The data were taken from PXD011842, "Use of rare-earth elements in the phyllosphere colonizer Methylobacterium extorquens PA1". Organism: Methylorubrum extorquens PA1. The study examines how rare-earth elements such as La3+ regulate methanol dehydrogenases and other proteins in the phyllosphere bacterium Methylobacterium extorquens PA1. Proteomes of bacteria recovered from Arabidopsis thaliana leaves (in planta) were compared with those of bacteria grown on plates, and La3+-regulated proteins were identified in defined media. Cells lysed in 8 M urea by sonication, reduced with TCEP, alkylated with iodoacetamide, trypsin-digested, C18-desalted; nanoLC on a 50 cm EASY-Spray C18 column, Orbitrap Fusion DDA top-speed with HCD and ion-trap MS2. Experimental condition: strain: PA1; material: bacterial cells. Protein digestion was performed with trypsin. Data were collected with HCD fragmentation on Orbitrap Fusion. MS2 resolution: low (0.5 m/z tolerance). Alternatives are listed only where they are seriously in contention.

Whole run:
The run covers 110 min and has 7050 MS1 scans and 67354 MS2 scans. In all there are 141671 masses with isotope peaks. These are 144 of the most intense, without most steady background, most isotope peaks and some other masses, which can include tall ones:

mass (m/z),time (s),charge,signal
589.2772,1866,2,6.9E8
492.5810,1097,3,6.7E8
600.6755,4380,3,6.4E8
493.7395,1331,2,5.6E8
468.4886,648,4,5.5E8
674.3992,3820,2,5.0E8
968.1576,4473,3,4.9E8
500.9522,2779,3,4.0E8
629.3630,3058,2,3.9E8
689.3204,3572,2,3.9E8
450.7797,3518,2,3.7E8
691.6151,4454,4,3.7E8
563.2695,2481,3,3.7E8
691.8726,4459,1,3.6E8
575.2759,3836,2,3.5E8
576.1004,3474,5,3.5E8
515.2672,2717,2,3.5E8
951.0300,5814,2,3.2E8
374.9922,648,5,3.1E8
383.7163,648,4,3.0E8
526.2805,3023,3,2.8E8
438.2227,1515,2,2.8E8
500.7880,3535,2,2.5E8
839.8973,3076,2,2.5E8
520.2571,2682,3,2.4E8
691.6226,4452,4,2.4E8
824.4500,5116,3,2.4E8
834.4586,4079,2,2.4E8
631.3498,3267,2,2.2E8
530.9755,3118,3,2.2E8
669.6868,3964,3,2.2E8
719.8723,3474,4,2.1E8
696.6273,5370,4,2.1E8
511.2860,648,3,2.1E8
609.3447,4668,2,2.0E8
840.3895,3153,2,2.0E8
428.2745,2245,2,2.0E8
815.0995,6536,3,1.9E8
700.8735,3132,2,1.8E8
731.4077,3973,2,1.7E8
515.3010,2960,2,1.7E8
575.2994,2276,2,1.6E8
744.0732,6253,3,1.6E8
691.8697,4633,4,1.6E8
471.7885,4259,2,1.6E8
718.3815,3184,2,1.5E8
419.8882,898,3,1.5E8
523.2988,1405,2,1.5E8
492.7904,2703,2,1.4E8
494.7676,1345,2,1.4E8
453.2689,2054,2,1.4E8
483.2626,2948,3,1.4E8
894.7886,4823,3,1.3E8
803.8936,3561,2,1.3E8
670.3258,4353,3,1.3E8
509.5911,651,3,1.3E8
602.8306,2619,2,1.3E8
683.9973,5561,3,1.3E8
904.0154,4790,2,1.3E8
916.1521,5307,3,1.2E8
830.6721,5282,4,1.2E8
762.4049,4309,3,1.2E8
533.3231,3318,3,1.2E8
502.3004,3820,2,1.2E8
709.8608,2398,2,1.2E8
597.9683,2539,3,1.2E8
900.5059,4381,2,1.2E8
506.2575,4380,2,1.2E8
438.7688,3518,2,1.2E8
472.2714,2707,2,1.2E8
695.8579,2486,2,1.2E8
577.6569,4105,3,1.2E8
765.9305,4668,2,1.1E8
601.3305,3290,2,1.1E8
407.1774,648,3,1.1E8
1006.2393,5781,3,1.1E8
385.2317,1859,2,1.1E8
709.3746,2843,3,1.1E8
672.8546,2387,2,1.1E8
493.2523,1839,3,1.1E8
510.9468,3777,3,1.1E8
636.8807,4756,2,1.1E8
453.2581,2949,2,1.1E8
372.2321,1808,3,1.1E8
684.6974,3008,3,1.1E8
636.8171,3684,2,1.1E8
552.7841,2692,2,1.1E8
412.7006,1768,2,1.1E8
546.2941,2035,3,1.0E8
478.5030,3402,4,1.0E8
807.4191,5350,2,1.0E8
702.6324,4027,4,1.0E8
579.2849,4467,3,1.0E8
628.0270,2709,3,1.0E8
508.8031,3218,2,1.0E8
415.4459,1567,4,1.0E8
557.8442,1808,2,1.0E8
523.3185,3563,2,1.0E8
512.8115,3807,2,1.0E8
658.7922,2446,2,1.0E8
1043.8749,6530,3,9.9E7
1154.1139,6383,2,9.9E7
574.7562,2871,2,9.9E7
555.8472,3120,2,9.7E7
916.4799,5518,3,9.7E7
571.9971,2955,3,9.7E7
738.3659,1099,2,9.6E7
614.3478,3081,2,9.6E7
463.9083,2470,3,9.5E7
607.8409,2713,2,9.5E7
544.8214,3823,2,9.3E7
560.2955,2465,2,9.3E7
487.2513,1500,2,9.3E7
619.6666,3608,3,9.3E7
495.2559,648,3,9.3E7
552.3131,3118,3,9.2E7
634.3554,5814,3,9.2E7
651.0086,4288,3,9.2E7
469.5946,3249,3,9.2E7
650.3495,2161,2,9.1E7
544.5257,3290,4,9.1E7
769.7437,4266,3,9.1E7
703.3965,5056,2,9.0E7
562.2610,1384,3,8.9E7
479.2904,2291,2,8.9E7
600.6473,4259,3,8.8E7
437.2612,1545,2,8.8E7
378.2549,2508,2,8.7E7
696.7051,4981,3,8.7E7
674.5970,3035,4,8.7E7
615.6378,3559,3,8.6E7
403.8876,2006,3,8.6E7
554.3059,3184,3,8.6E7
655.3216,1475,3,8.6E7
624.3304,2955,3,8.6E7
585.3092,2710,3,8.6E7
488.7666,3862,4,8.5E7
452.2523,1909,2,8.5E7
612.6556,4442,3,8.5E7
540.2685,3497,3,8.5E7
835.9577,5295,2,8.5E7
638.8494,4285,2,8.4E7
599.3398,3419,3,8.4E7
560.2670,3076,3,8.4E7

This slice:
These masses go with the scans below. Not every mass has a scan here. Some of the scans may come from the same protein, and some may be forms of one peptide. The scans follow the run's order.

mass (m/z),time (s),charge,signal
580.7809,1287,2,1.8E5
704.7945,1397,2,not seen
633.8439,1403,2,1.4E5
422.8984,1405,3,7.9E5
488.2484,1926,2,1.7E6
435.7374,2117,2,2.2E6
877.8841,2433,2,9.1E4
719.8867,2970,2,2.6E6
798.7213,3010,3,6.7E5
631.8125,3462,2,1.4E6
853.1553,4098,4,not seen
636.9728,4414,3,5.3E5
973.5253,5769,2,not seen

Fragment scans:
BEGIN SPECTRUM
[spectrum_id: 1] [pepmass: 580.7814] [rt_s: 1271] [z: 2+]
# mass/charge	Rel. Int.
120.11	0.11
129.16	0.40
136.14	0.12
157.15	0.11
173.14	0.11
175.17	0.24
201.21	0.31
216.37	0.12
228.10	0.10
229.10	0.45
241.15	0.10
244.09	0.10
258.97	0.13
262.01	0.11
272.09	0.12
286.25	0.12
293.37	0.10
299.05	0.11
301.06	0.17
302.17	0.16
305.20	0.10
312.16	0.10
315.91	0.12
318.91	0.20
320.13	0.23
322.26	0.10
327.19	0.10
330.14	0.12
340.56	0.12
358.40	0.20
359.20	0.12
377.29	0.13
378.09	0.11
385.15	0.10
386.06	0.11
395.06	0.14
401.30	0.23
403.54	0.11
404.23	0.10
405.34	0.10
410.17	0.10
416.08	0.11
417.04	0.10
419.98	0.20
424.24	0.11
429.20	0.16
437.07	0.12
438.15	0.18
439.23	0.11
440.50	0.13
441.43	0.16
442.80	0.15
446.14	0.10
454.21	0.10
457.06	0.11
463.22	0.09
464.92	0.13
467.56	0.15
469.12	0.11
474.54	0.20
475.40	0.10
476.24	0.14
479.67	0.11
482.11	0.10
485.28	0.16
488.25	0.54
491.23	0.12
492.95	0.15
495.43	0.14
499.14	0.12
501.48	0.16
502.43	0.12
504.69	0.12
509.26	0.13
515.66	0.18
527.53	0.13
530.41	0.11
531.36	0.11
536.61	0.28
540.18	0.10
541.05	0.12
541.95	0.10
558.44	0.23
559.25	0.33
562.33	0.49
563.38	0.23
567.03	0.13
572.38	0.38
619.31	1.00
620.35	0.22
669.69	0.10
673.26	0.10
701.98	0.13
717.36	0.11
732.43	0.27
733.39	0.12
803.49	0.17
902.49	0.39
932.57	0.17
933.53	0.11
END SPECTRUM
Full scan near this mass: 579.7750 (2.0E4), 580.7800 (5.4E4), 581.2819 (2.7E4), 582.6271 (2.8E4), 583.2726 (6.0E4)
Top hit: VEEAIGSAGGDR, probability 99%
Annotated peaks:
157.15  y1-H2O
175.17  y1
201.21  a2
229.10  b2
330.14  a3 or y3-NH3
401.30  a4
404.23  y4
429.20  b4
562.33  y6
563.38  y6 isotope
619.31  y7
620.35  y7 isotope
732.43  y8
733.39  y8 isotope
803.49  y9
932.57  y10
933.53  y10 isotope

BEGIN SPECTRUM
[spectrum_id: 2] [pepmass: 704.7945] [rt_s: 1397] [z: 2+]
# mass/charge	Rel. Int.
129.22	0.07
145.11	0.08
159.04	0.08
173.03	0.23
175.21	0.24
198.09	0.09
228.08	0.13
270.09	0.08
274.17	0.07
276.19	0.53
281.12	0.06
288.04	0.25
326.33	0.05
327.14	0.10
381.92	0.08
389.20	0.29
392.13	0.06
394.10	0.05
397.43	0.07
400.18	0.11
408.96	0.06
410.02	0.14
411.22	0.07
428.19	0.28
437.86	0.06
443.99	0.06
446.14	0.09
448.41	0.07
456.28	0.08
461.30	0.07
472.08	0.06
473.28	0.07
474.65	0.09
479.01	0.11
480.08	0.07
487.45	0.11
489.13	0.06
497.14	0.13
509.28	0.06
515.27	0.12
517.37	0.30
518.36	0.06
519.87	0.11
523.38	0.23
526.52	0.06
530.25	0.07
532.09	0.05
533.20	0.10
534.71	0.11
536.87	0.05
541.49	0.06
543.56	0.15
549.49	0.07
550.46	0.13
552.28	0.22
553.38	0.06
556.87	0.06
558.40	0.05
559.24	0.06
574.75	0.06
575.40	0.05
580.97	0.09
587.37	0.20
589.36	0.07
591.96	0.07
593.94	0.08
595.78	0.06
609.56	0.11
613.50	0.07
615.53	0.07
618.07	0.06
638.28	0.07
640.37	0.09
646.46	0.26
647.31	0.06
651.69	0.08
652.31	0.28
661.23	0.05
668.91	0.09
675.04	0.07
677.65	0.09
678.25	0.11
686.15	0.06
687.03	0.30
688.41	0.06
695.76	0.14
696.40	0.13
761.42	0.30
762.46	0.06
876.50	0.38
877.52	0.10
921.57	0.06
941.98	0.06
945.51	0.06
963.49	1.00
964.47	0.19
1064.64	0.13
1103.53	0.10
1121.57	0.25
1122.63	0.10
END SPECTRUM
Top hit: DGDGTSDDEQITR, probability 99%
Annotated peaks:
145.11  a2
173.03  b2
175.21  y1
270.09  b3-H2O
276.19  y2
288.04  b3
327.14  b4-H2O
389.20  y3
428.19  b5-H2O
446.14  b5
515.27  b6-H2O
517.37  y4
518.36  y4 isotope
533.20  b6
646.46  y5
695.76  precursor-H2O^2
761.42  y6
762.46  y6 isotope
876.50  y7
877.52  y7 isotope
945.51  y8-H2O
963.49  y8
964.47  y8 isotope
1064.64  y9
1103.53  y10-H2O
1121.57  y10
1122.63  y10 isotope

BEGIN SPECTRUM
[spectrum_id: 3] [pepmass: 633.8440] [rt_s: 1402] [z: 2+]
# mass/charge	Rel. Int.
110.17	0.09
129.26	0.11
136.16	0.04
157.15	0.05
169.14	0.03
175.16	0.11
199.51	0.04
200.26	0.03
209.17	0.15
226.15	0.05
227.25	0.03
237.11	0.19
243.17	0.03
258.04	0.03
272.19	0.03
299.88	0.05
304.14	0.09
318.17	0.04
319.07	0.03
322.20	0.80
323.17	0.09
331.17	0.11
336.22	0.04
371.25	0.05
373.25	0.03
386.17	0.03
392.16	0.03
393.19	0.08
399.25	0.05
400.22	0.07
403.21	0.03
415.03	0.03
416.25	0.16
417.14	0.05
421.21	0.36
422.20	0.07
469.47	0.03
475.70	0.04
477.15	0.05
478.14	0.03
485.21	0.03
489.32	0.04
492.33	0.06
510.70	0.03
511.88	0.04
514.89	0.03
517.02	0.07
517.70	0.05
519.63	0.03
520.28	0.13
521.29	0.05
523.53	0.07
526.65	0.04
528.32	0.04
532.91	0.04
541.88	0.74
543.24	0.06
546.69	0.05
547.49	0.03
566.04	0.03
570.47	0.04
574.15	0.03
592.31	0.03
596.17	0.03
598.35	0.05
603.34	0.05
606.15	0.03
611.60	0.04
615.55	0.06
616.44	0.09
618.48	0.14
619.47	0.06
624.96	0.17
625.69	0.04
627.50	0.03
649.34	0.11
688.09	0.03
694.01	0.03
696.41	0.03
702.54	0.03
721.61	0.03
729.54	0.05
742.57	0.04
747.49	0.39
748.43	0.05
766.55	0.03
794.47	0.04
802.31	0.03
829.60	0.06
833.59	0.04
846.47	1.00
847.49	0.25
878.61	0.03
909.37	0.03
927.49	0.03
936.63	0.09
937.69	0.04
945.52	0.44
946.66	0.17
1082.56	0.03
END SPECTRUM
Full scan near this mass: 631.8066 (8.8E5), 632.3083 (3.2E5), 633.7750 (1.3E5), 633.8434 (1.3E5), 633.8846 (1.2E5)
Top hit: ALHVVETTPGSR, probability 99%
Annotated peaks:
110.17  immonium H
175.16  y1
304.14  b3-H2O
322.20  b3
393.19  a4
399.25  y4-NH3
403.21  b4-H2O
416.25  y4
417.14  y4 isotope
421.21  b4
422.20  b4 isotope
492.33  a5
520.28  b5
521.29  b5 isotope
541.88  y10^2
618.48  y6
619.47  y6 isotope
624.96  precursor-H2O^2
649.34  b6
747.49  y7
748.43  y7 isotope
846.47  y8
847.49  y8 isotope
927.49  y9-H2O
945.52  y9
946.66  y9 isotope
1082.56  y10

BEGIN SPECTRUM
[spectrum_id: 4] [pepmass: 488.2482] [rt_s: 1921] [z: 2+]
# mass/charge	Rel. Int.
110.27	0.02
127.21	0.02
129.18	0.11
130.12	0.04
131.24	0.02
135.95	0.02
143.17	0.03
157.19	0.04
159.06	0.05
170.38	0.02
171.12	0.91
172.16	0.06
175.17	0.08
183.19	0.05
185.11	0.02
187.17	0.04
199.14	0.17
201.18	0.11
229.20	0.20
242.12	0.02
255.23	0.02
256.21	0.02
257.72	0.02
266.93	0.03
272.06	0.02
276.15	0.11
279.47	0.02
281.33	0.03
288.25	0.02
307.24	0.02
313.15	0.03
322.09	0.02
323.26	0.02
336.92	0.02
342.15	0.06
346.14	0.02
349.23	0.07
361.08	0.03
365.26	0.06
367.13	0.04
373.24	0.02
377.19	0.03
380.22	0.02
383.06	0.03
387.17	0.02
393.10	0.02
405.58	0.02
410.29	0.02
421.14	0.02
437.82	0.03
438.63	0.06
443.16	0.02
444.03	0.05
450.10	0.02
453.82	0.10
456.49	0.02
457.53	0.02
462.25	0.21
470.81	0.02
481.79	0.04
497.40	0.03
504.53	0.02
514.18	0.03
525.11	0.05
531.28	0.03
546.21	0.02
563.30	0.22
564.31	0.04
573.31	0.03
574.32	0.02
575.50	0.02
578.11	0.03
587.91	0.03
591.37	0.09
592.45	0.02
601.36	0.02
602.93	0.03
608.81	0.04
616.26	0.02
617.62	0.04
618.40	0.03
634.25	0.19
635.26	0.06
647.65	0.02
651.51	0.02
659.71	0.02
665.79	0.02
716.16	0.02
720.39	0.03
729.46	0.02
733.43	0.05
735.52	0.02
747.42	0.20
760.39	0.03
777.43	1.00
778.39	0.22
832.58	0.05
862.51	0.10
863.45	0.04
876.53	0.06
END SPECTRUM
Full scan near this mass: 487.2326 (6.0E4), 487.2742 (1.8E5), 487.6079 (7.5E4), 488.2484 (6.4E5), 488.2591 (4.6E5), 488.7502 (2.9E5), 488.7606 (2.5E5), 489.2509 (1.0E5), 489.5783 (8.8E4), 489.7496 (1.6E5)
Top hit: VVGEETWR, probability 99%
Annotated peaks:
157.19  y1-H2O
159.06  immonium W
171.12  a2
175.17  y1
199.14  b2
256.21  b3
462.25  y3
573.31  y4-H2O
591.37  y4
592.45  y4 isotope
720.39  y5
760.39  y6-NH3
777.43  y6
778.39  y6 isotope
876.53  y7

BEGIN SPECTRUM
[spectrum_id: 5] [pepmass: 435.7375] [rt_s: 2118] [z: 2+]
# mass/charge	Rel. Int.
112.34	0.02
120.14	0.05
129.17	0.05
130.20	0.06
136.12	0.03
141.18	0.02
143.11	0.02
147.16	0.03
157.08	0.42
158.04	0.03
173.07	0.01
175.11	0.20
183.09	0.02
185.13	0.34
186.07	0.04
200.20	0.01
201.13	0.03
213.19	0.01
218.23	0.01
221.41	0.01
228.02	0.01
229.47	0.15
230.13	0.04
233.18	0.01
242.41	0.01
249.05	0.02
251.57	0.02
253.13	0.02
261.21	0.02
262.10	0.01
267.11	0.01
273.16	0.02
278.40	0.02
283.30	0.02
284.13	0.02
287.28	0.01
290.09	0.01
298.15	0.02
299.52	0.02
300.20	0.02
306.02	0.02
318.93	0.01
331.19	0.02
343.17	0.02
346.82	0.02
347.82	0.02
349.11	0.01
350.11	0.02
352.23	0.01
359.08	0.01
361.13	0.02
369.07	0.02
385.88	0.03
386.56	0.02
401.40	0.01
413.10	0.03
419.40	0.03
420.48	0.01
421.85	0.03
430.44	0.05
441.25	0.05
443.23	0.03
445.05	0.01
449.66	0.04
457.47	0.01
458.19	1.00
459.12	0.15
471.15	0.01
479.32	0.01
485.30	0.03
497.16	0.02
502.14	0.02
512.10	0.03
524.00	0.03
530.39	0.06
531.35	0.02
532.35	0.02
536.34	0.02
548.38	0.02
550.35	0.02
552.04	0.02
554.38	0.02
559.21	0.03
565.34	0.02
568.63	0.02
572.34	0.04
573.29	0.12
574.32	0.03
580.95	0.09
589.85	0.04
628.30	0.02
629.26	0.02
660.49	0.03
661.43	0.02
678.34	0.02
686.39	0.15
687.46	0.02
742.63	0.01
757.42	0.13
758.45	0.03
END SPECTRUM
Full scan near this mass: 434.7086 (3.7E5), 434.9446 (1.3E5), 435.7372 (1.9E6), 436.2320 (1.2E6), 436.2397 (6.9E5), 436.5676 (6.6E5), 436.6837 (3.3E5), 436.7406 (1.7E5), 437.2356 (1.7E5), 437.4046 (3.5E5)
Top hit: IALDPADR, probability 99%
Annotated peaks:
157.08  a2 or y1-H2O
175.11  y1
185.13  b2
229.47  y4^2
273.16  y2-NH3
298.15  b3
343.17  y3-H2O
441.25  y4-NH3
458.19  y4
459.12  y4 isotope
573.29  y5
574.32  y5 isotope
686.39  y6
687.46  y6 isotope
757.42  y7
758.45  y7 isotope

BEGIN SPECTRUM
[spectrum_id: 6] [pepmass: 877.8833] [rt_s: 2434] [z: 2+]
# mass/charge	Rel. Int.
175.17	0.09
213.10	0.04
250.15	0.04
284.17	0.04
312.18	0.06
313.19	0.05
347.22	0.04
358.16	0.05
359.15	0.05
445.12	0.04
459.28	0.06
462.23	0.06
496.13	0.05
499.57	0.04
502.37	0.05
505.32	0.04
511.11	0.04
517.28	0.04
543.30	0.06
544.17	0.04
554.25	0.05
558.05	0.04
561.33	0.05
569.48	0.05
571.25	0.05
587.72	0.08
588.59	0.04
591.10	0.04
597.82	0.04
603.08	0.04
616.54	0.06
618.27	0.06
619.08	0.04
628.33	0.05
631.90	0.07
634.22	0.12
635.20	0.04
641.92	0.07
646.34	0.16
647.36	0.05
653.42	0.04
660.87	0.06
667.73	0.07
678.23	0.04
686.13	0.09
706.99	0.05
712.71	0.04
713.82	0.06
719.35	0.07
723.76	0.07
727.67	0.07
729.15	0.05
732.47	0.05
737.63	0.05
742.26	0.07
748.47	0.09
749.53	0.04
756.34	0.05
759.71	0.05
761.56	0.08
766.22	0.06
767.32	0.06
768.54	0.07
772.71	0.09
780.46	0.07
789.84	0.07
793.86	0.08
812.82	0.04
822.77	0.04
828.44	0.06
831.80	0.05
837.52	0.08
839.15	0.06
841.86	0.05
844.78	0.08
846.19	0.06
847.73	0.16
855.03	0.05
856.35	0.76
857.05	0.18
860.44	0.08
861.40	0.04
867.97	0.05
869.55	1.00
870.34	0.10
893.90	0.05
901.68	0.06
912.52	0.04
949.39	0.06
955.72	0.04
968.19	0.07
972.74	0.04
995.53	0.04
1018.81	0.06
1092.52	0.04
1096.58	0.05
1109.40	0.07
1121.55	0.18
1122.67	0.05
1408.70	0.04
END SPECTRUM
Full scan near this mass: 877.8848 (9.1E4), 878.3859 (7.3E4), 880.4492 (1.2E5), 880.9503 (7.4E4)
Against scan 2, the neutral mass is about 346.18 Da heavier. Recurring here: that scan's y1, y4, y5, y6 and y10. Shifted by that mass: scan 2's b3 to 634.22 (b5 here).
Top hit: [+43.0058]-FRDGDGTSDDEQITR, probability 80%
Annotated peaks:
175.17  y1
347.22  b2
445.12  b3-NH3
462.23  b3
517.28  y4
628.33  y5-H2O
634.22  b5
635.20  b5 isotope
646.34  y5
761.56  y6
1109.40  b10
1121.55  y10
1122.67  y10 isotope
1408.70  y13

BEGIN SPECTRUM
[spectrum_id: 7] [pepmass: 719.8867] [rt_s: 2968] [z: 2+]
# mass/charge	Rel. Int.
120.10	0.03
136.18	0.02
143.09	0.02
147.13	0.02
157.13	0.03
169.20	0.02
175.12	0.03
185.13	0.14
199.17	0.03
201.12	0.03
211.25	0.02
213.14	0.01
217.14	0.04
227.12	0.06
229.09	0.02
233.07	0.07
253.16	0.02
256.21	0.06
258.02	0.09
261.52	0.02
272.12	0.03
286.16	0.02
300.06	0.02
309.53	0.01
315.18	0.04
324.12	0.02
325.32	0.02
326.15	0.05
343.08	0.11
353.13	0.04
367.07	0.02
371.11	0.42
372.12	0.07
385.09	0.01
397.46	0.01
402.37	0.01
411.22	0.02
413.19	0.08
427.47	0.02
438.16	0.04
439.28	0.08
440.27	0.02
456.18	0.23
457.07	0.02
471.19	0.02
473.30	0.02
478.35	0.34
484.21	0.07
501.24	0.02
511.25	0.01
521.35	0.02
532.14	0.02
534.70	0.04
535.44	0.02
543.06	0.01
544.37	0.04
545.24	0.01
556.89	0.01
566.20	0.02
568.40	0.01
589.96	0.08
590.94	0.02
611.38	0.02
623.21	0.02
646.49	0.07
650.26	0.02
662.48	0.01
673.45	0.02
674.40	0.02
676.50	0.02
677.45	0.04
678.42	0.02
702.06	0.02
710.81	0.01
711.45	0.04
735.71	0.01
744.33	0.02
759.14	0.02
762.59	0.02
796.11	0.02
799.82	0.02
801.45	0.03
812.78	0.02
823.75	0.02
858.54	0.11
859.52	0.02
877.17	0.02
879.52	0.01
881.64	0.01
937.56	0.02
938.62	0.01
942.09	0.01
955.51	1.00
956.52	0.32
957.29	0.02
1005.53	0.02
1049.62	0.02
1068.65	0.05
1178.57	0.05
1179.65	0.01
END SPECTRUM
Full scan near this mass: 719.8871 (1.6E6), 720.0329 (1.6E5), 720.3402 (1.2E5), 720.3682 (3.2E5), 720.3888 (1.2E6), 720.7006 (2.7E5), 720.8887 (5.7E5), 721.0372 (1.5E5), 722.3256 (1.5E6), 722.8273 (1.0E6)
Top hit: LAADIPGGAEAVAQR, probability 99%
Annotated peaks:
175.12  y1
185.13  b2
256.21  b3
343.08  a4
353.13  b4-H2O
371.11  b4
372.12  b4 isotope
456.18  y4-NH3 or a5
478.35  y10^2
484.21  b5
544.37  y5
545.24  y5 isotope
673.45  y6
677.45  b8-H2O
678.42  b8-H2O isotope
801.45  y8
858.54  y9
859.52  y9 isotope
955.51  y10
956.52  y10 isotope
1068.65  y11

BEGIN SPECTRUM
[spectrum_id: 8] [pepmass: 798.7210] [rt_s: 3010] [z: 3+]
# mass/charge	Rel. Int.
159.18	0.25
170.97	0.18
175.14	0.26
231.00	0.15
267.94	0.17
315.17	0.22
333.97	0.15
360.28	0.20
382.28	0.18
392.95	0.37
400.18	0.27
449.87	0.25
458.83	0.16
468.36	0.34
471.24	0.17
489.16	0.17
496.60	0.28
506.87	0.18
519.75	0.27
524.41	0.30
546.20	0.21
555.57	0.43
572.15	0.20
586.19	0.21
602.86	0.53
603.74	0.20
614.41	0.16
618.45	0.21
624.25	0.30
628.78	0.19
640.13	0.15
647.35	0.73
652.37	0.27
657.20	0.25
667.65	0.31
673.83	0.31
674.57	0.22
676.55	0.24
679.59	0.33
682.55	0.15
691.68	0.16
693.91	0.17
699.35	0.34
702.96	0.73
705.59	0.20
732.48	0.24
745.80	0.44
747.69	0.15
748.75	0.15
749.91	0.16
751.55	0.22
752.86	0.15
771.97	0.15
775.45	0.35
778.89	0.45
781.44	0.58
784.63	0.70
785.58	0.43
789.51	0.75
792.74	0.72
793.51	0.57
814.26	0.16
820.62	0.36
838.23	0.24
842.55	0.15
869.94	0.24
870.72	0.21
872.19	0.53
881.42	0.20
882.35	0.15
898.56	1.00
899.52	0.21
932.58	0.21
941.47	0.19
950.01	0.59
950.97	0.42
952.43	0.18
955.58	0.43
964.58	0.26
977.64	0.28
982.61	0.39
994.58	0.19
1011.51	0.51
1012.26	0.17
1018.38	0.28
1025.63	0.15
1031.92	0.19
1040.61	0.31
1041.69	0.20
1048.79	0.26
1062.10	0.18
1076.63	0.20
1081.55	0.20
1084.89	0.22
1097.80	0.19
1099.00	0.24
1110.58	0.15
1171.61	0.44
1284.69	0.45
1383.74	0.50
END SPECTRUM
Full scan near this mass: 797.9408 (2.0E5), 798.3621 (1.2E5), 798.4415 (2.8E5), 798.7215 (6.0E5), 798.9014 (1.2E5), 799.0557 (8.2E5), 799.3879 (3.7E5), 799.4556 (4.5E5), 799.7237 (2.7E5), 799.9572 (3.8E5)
Top hit: AAESHGVSVMSDLVINHTADNAR, probability 99%
Annotated peaks:
175.14  y1
360.28  y3
392.95  y7^2
449.87  y8^2
546.20  y5
647.35  y6
652.37  b7
775.45  y22^3
778.89  y14^2
784.63  y7
785.58  y7 isotope
792.74  precursor-H2O^3
872.19  y16^2
898.56  y8
899.52  y8 isotope
950.01  y18^2
994.58  y9-NH3
1011.51  y9
1018.38  b20^2 or y19^2
1062.10  y20^2
1110.58  y10 or b22^2
1171.61  b12
1284.69  b13
1383.74  b14

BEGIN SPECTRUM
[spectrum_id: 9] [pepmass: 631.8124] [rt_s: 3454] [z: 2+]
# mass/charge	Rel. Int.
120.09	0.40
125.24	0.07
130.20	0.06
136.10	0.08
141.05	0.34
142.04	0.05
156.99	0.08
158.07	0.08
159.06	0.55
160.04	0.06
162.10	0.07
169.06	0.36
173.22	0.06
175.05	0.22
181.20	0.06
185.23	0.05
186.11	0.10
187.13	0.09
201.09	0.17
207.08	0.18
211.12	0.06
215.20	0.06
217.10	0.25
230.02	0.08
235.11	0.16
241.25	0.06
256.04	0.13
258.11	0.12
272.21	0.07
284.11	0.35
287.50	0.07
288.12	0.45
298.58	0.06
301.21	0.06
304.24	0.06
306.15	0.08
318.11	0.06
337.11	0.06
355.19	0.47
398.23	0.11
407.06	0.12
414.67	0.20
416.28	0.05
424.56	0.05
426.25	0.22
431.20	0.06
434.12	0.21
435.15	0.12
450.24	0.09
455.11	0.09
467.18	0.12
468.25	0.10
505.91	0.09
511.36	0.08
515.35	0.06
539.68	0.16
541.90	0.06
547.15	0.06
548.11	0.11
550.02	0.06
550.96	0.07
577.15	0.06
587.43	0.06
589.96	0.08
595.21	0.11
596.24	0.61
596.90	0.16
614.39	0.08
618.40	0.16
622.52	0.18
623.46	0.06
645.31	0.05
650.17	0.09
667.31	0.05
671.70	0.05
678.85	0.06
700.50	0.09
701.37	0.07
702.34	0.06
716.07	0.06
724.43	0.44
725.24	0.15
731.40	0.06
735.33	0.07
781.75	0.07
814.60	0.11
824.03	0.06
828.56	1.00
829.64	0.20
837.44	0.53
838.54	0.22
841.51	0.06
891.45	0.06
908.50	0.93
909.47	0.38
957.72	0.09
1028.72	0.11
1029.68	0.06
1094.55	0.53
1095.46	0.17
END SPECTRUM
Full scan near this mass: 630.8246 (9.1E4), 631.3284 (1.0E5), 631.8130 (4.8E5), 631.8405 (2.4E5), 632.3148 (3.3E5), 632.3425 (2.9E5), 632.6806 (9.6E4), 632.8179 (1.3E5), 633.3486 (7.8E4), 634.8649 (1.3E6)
Top hit: APWALEQYER, probability 99%
Annotated peaks:
136.10  immonium Y
141.05  a2
158.07  y1-NH3
159.06  immonium W
169.06  b2
175.05  y1
304.24  y2
337.11  b3-H2O
355.19  b3
398.23  a4
426.25  b4
450.24  y3-NH3
467.18  y3
511.36  a5
595.21  y4
596.24  y9^2
724.43  y5
725.24  y5 isotope
837.44  y6
838.54  y6 isotope
891.45  y7-NH3
908.50  y7
909.47  y7 isotope
1094.55  y8
1095.46  y8 isotope

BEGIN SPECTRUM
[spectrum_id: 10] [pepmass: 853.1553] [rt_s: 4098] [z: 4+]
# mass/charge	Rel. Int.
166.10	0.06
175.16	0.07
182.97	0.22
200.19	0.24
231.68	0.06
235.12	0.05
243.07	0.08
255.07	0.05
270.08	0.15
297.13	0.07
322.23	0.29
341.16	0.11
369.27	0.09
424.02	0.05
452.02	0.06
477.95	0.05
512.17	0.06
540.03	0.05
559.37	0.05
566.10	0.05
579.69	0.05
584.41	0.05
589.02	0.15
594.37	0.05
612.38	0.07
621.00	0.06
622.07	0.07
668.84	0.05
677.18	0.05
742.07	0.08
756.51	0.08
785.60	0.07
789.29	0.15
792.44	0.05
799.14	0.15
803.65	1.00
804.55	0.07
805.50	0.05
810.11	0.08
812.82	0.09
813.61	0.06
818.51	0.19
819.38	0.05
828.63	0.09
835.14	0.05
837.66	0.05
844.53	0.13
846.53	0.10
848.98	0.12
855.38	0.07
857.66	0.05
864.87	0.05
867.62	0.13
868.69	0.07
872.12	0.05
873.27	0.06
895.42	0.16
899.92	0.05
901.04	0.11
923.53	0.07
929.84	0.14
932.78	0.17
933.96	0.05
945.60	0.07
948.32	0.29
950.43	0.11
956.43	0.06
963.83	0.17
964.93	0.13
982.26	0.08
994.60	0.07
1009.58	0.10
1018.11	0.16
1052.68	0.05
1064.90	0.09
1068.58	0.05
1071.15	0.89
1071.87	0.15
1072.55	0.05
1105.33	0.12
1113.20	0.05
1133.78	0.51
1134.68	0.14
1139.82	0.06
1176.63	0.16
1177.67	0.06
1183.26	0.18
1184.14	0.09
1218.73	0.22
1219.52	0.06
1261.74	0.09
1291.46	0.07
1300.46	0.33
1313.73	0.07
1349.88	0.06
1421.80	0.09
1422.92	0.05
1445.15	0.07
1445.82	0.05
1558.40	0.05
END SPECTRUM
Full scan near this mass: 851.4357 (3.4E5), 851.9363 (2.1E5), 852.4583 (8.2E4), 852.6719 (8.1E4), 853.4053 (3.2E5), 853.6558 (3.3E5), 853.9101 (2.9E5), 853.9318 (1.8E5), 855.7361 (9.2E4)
Top hit: AQPGDVGSVYAVGSEEGGHEAVHPELGTLEDFR, probability 99%
Annotated peaks:
175.16  y1
182.97  b2-NH3
200.19  b2
297.13  b3
322.23  y2
589.02  y10^2
789.29  y22^3
812.82  y23^3
848.98  precursor-H2O^4
932.78  y17^2
948.32  y27^3
950.43  y8
956.43  b10-H2O
963.83  b20^2
1071.15  y31^3
1105.33  y20^2
1133.78  y21^2
1176.63  y10
1177.67  y10 isotope
1183.26  y22^2
1218.73  y23^2
1300.46  y24^2
1313.73  y11
1349.88  y25^2
1421.80  y27^2

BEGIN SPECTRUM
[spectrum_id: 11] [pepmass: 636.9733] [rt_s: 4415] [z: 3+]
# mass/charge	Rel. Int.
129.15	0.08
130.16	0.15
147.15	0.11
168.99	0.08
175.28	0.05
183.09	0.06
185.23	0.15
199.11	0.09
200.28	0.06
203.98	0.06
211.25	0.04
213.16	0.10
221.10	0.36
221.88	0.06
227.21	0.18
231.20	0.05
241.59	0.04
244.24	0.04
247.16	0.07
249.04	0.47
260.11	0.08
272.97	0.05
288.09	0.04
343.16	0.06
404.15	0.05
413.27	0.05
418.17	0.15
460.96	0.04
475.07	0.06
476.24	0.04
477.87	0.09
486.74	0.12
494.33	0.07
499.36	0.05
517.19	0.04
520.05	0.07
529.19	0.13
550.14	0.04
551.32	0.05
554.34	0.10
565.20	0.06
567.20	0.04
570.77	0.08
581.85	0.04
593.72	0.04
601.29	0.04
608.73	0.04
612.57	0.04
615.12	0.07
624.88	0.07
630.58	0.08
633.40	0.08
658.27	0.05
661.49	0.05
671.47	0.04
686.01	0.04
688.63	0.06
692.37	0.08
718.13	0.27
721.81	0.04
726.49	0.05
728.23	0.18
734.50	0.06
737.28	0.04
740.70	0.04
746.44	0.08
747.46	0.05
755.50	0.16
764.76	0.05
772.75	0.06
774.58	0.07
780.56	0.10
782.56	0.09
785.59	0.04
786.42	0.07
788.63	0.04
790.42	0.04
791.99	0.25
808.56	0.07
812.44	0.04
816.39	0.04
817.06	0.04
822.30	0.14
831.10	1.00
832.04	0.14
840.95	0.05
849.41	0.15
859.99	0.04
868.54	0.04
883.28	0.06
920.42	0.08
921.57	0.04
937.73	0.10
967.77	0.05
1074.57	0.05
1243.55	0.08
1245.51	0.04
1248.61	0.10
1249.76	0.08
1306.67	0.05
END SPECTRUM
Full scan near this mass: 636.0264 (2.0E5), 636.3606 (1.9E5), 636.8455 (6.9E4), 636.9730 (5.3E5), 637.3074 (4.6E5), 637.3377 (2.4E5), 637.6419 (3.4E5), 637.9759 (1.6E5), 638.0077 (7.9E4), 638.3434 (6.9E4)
Top hit: [-17.0265]-QHPEWFEWRPDGTLK, probability 99%
Annotated peaks:
130.16  y1-NH3
147.15  y1
221.10  a2
249.04  b2
260.11  y2
343.16  y3-H2O
418.17  y4
475.07  b4
477.87  y8-H2O^2
486.74  y8^2
551.32  y9^2
624.88  y10^2
718.13  y11^2
746.44  b11^2
782.56  y12^2
786.42  y7
831.10  y13^2
1248.61  y10
1249.76  y10 isotope

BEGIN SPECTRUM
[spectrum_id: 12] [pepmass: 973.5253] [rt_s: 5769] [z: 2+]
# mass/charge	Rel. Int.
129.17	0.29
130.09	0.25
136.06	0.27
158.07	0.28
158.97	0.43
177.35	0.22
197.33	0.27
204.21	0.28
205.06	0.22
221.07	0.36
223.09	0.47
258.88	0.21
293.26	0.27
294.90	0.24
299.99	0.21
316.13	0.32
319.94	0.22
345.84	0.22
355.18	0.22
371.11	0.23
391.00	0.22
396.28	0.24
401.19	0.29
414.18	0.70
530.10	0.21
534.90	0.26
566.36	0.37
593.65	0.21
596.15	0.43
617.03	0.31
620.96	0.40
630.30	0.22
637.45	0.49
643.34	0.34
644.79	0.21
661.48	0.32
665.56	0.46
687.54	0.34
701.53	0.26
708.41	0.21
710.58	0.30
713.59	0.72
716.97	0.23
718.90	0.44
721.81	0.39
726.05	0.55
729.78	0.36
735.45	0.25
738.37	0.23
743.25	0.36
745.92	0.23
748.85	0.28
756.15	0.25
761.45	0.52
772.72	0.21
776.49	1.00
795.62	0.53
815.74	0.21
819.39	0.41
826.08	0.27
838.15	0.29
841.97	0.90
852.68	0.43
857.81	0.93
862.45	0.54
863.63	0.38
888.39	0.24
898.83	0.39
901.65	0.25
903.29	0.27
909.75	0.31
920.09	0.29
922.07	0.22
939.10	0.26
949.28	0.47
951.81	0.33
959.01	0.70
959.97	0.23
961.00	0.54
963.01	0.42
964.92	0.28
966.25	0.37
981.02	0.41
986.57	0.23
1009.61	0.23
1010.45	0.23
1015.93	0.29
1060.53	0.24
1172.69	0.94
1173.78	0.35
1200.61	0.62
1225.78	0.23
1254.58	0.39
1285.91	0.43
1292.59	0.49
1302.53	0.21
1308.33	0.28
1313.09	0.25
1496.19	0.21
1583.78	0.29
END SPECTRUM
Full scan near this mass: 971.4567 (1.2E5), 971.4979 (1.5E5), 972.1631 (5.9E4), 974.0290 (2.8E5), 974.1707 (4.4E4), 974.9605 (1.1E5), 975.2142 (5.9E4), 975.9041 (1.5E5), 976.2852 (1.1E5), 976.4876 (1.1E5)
Top hit: ELGFDVLYFTPIHPIGK, probability 90%
Annotated peaks:
129.17  y1-H2O
136.06  immonium Y
204.21  y2
299.99  b3
396.28  y4-H2O
414.18  y4
643.34  b6-H2O or y11^2
661.48  b6
761.45  y7
852.68  y15^2
862.45  y8
863.63  y8 isotope
1009.61  y9
1172.69  y10
1173.78  y10 isotope
1285.91  y11

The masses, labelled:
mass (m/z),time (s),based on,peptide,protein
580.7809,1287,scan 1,VEEAIGSAGGDR,sbcC
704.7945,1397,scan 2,DGDGTSDDEQITR,glgE
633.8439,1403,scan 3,ALHVVETTPGSR,glgE
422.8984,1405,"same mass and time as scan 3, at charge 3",ALHVVETTPGSR,glgE
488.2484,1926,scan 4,VVGEETWR,glgE
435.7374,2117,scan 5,IALDPADR,glgE
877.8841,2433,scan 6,[+43.0058]-FRDGDGTSDDEQITR (uncertain),"glgE, if the peptide is right"
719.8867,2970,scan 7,LAADIPGGAEAVAQR,glgE
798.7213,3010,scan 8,AAESHGVSVMSDLVINHTADNAR,glgE
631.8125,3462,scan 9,APWALEQYER,glgE
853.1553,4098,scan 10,AQPGDVGSVYAVGSEEGGHEAVHPELGTLEDFR,glgE
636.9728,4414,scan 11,[-17.0265]-QHPEWFEWRPDGTLK,glgE
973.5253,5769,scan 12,ELGFDVLYFTPIHPIGK,glgE

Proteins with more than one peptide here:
- Scans 2, 3, 4, 5, 7, 8, 9, 10, 11 and 12: 10 peptides of Alpha-1,4-glucan:maltose-1-phosphate maltosyltransferase (glgE, B7KQL4, Methylorubrum extorquens). These scans cover residues 92-104, 108-130, 263-272, 291-305, 333-344, 528-535, 703-719, 731-763, 793-807 and 1105-1112 of its 1124 residues. Scan 6 may belong here too.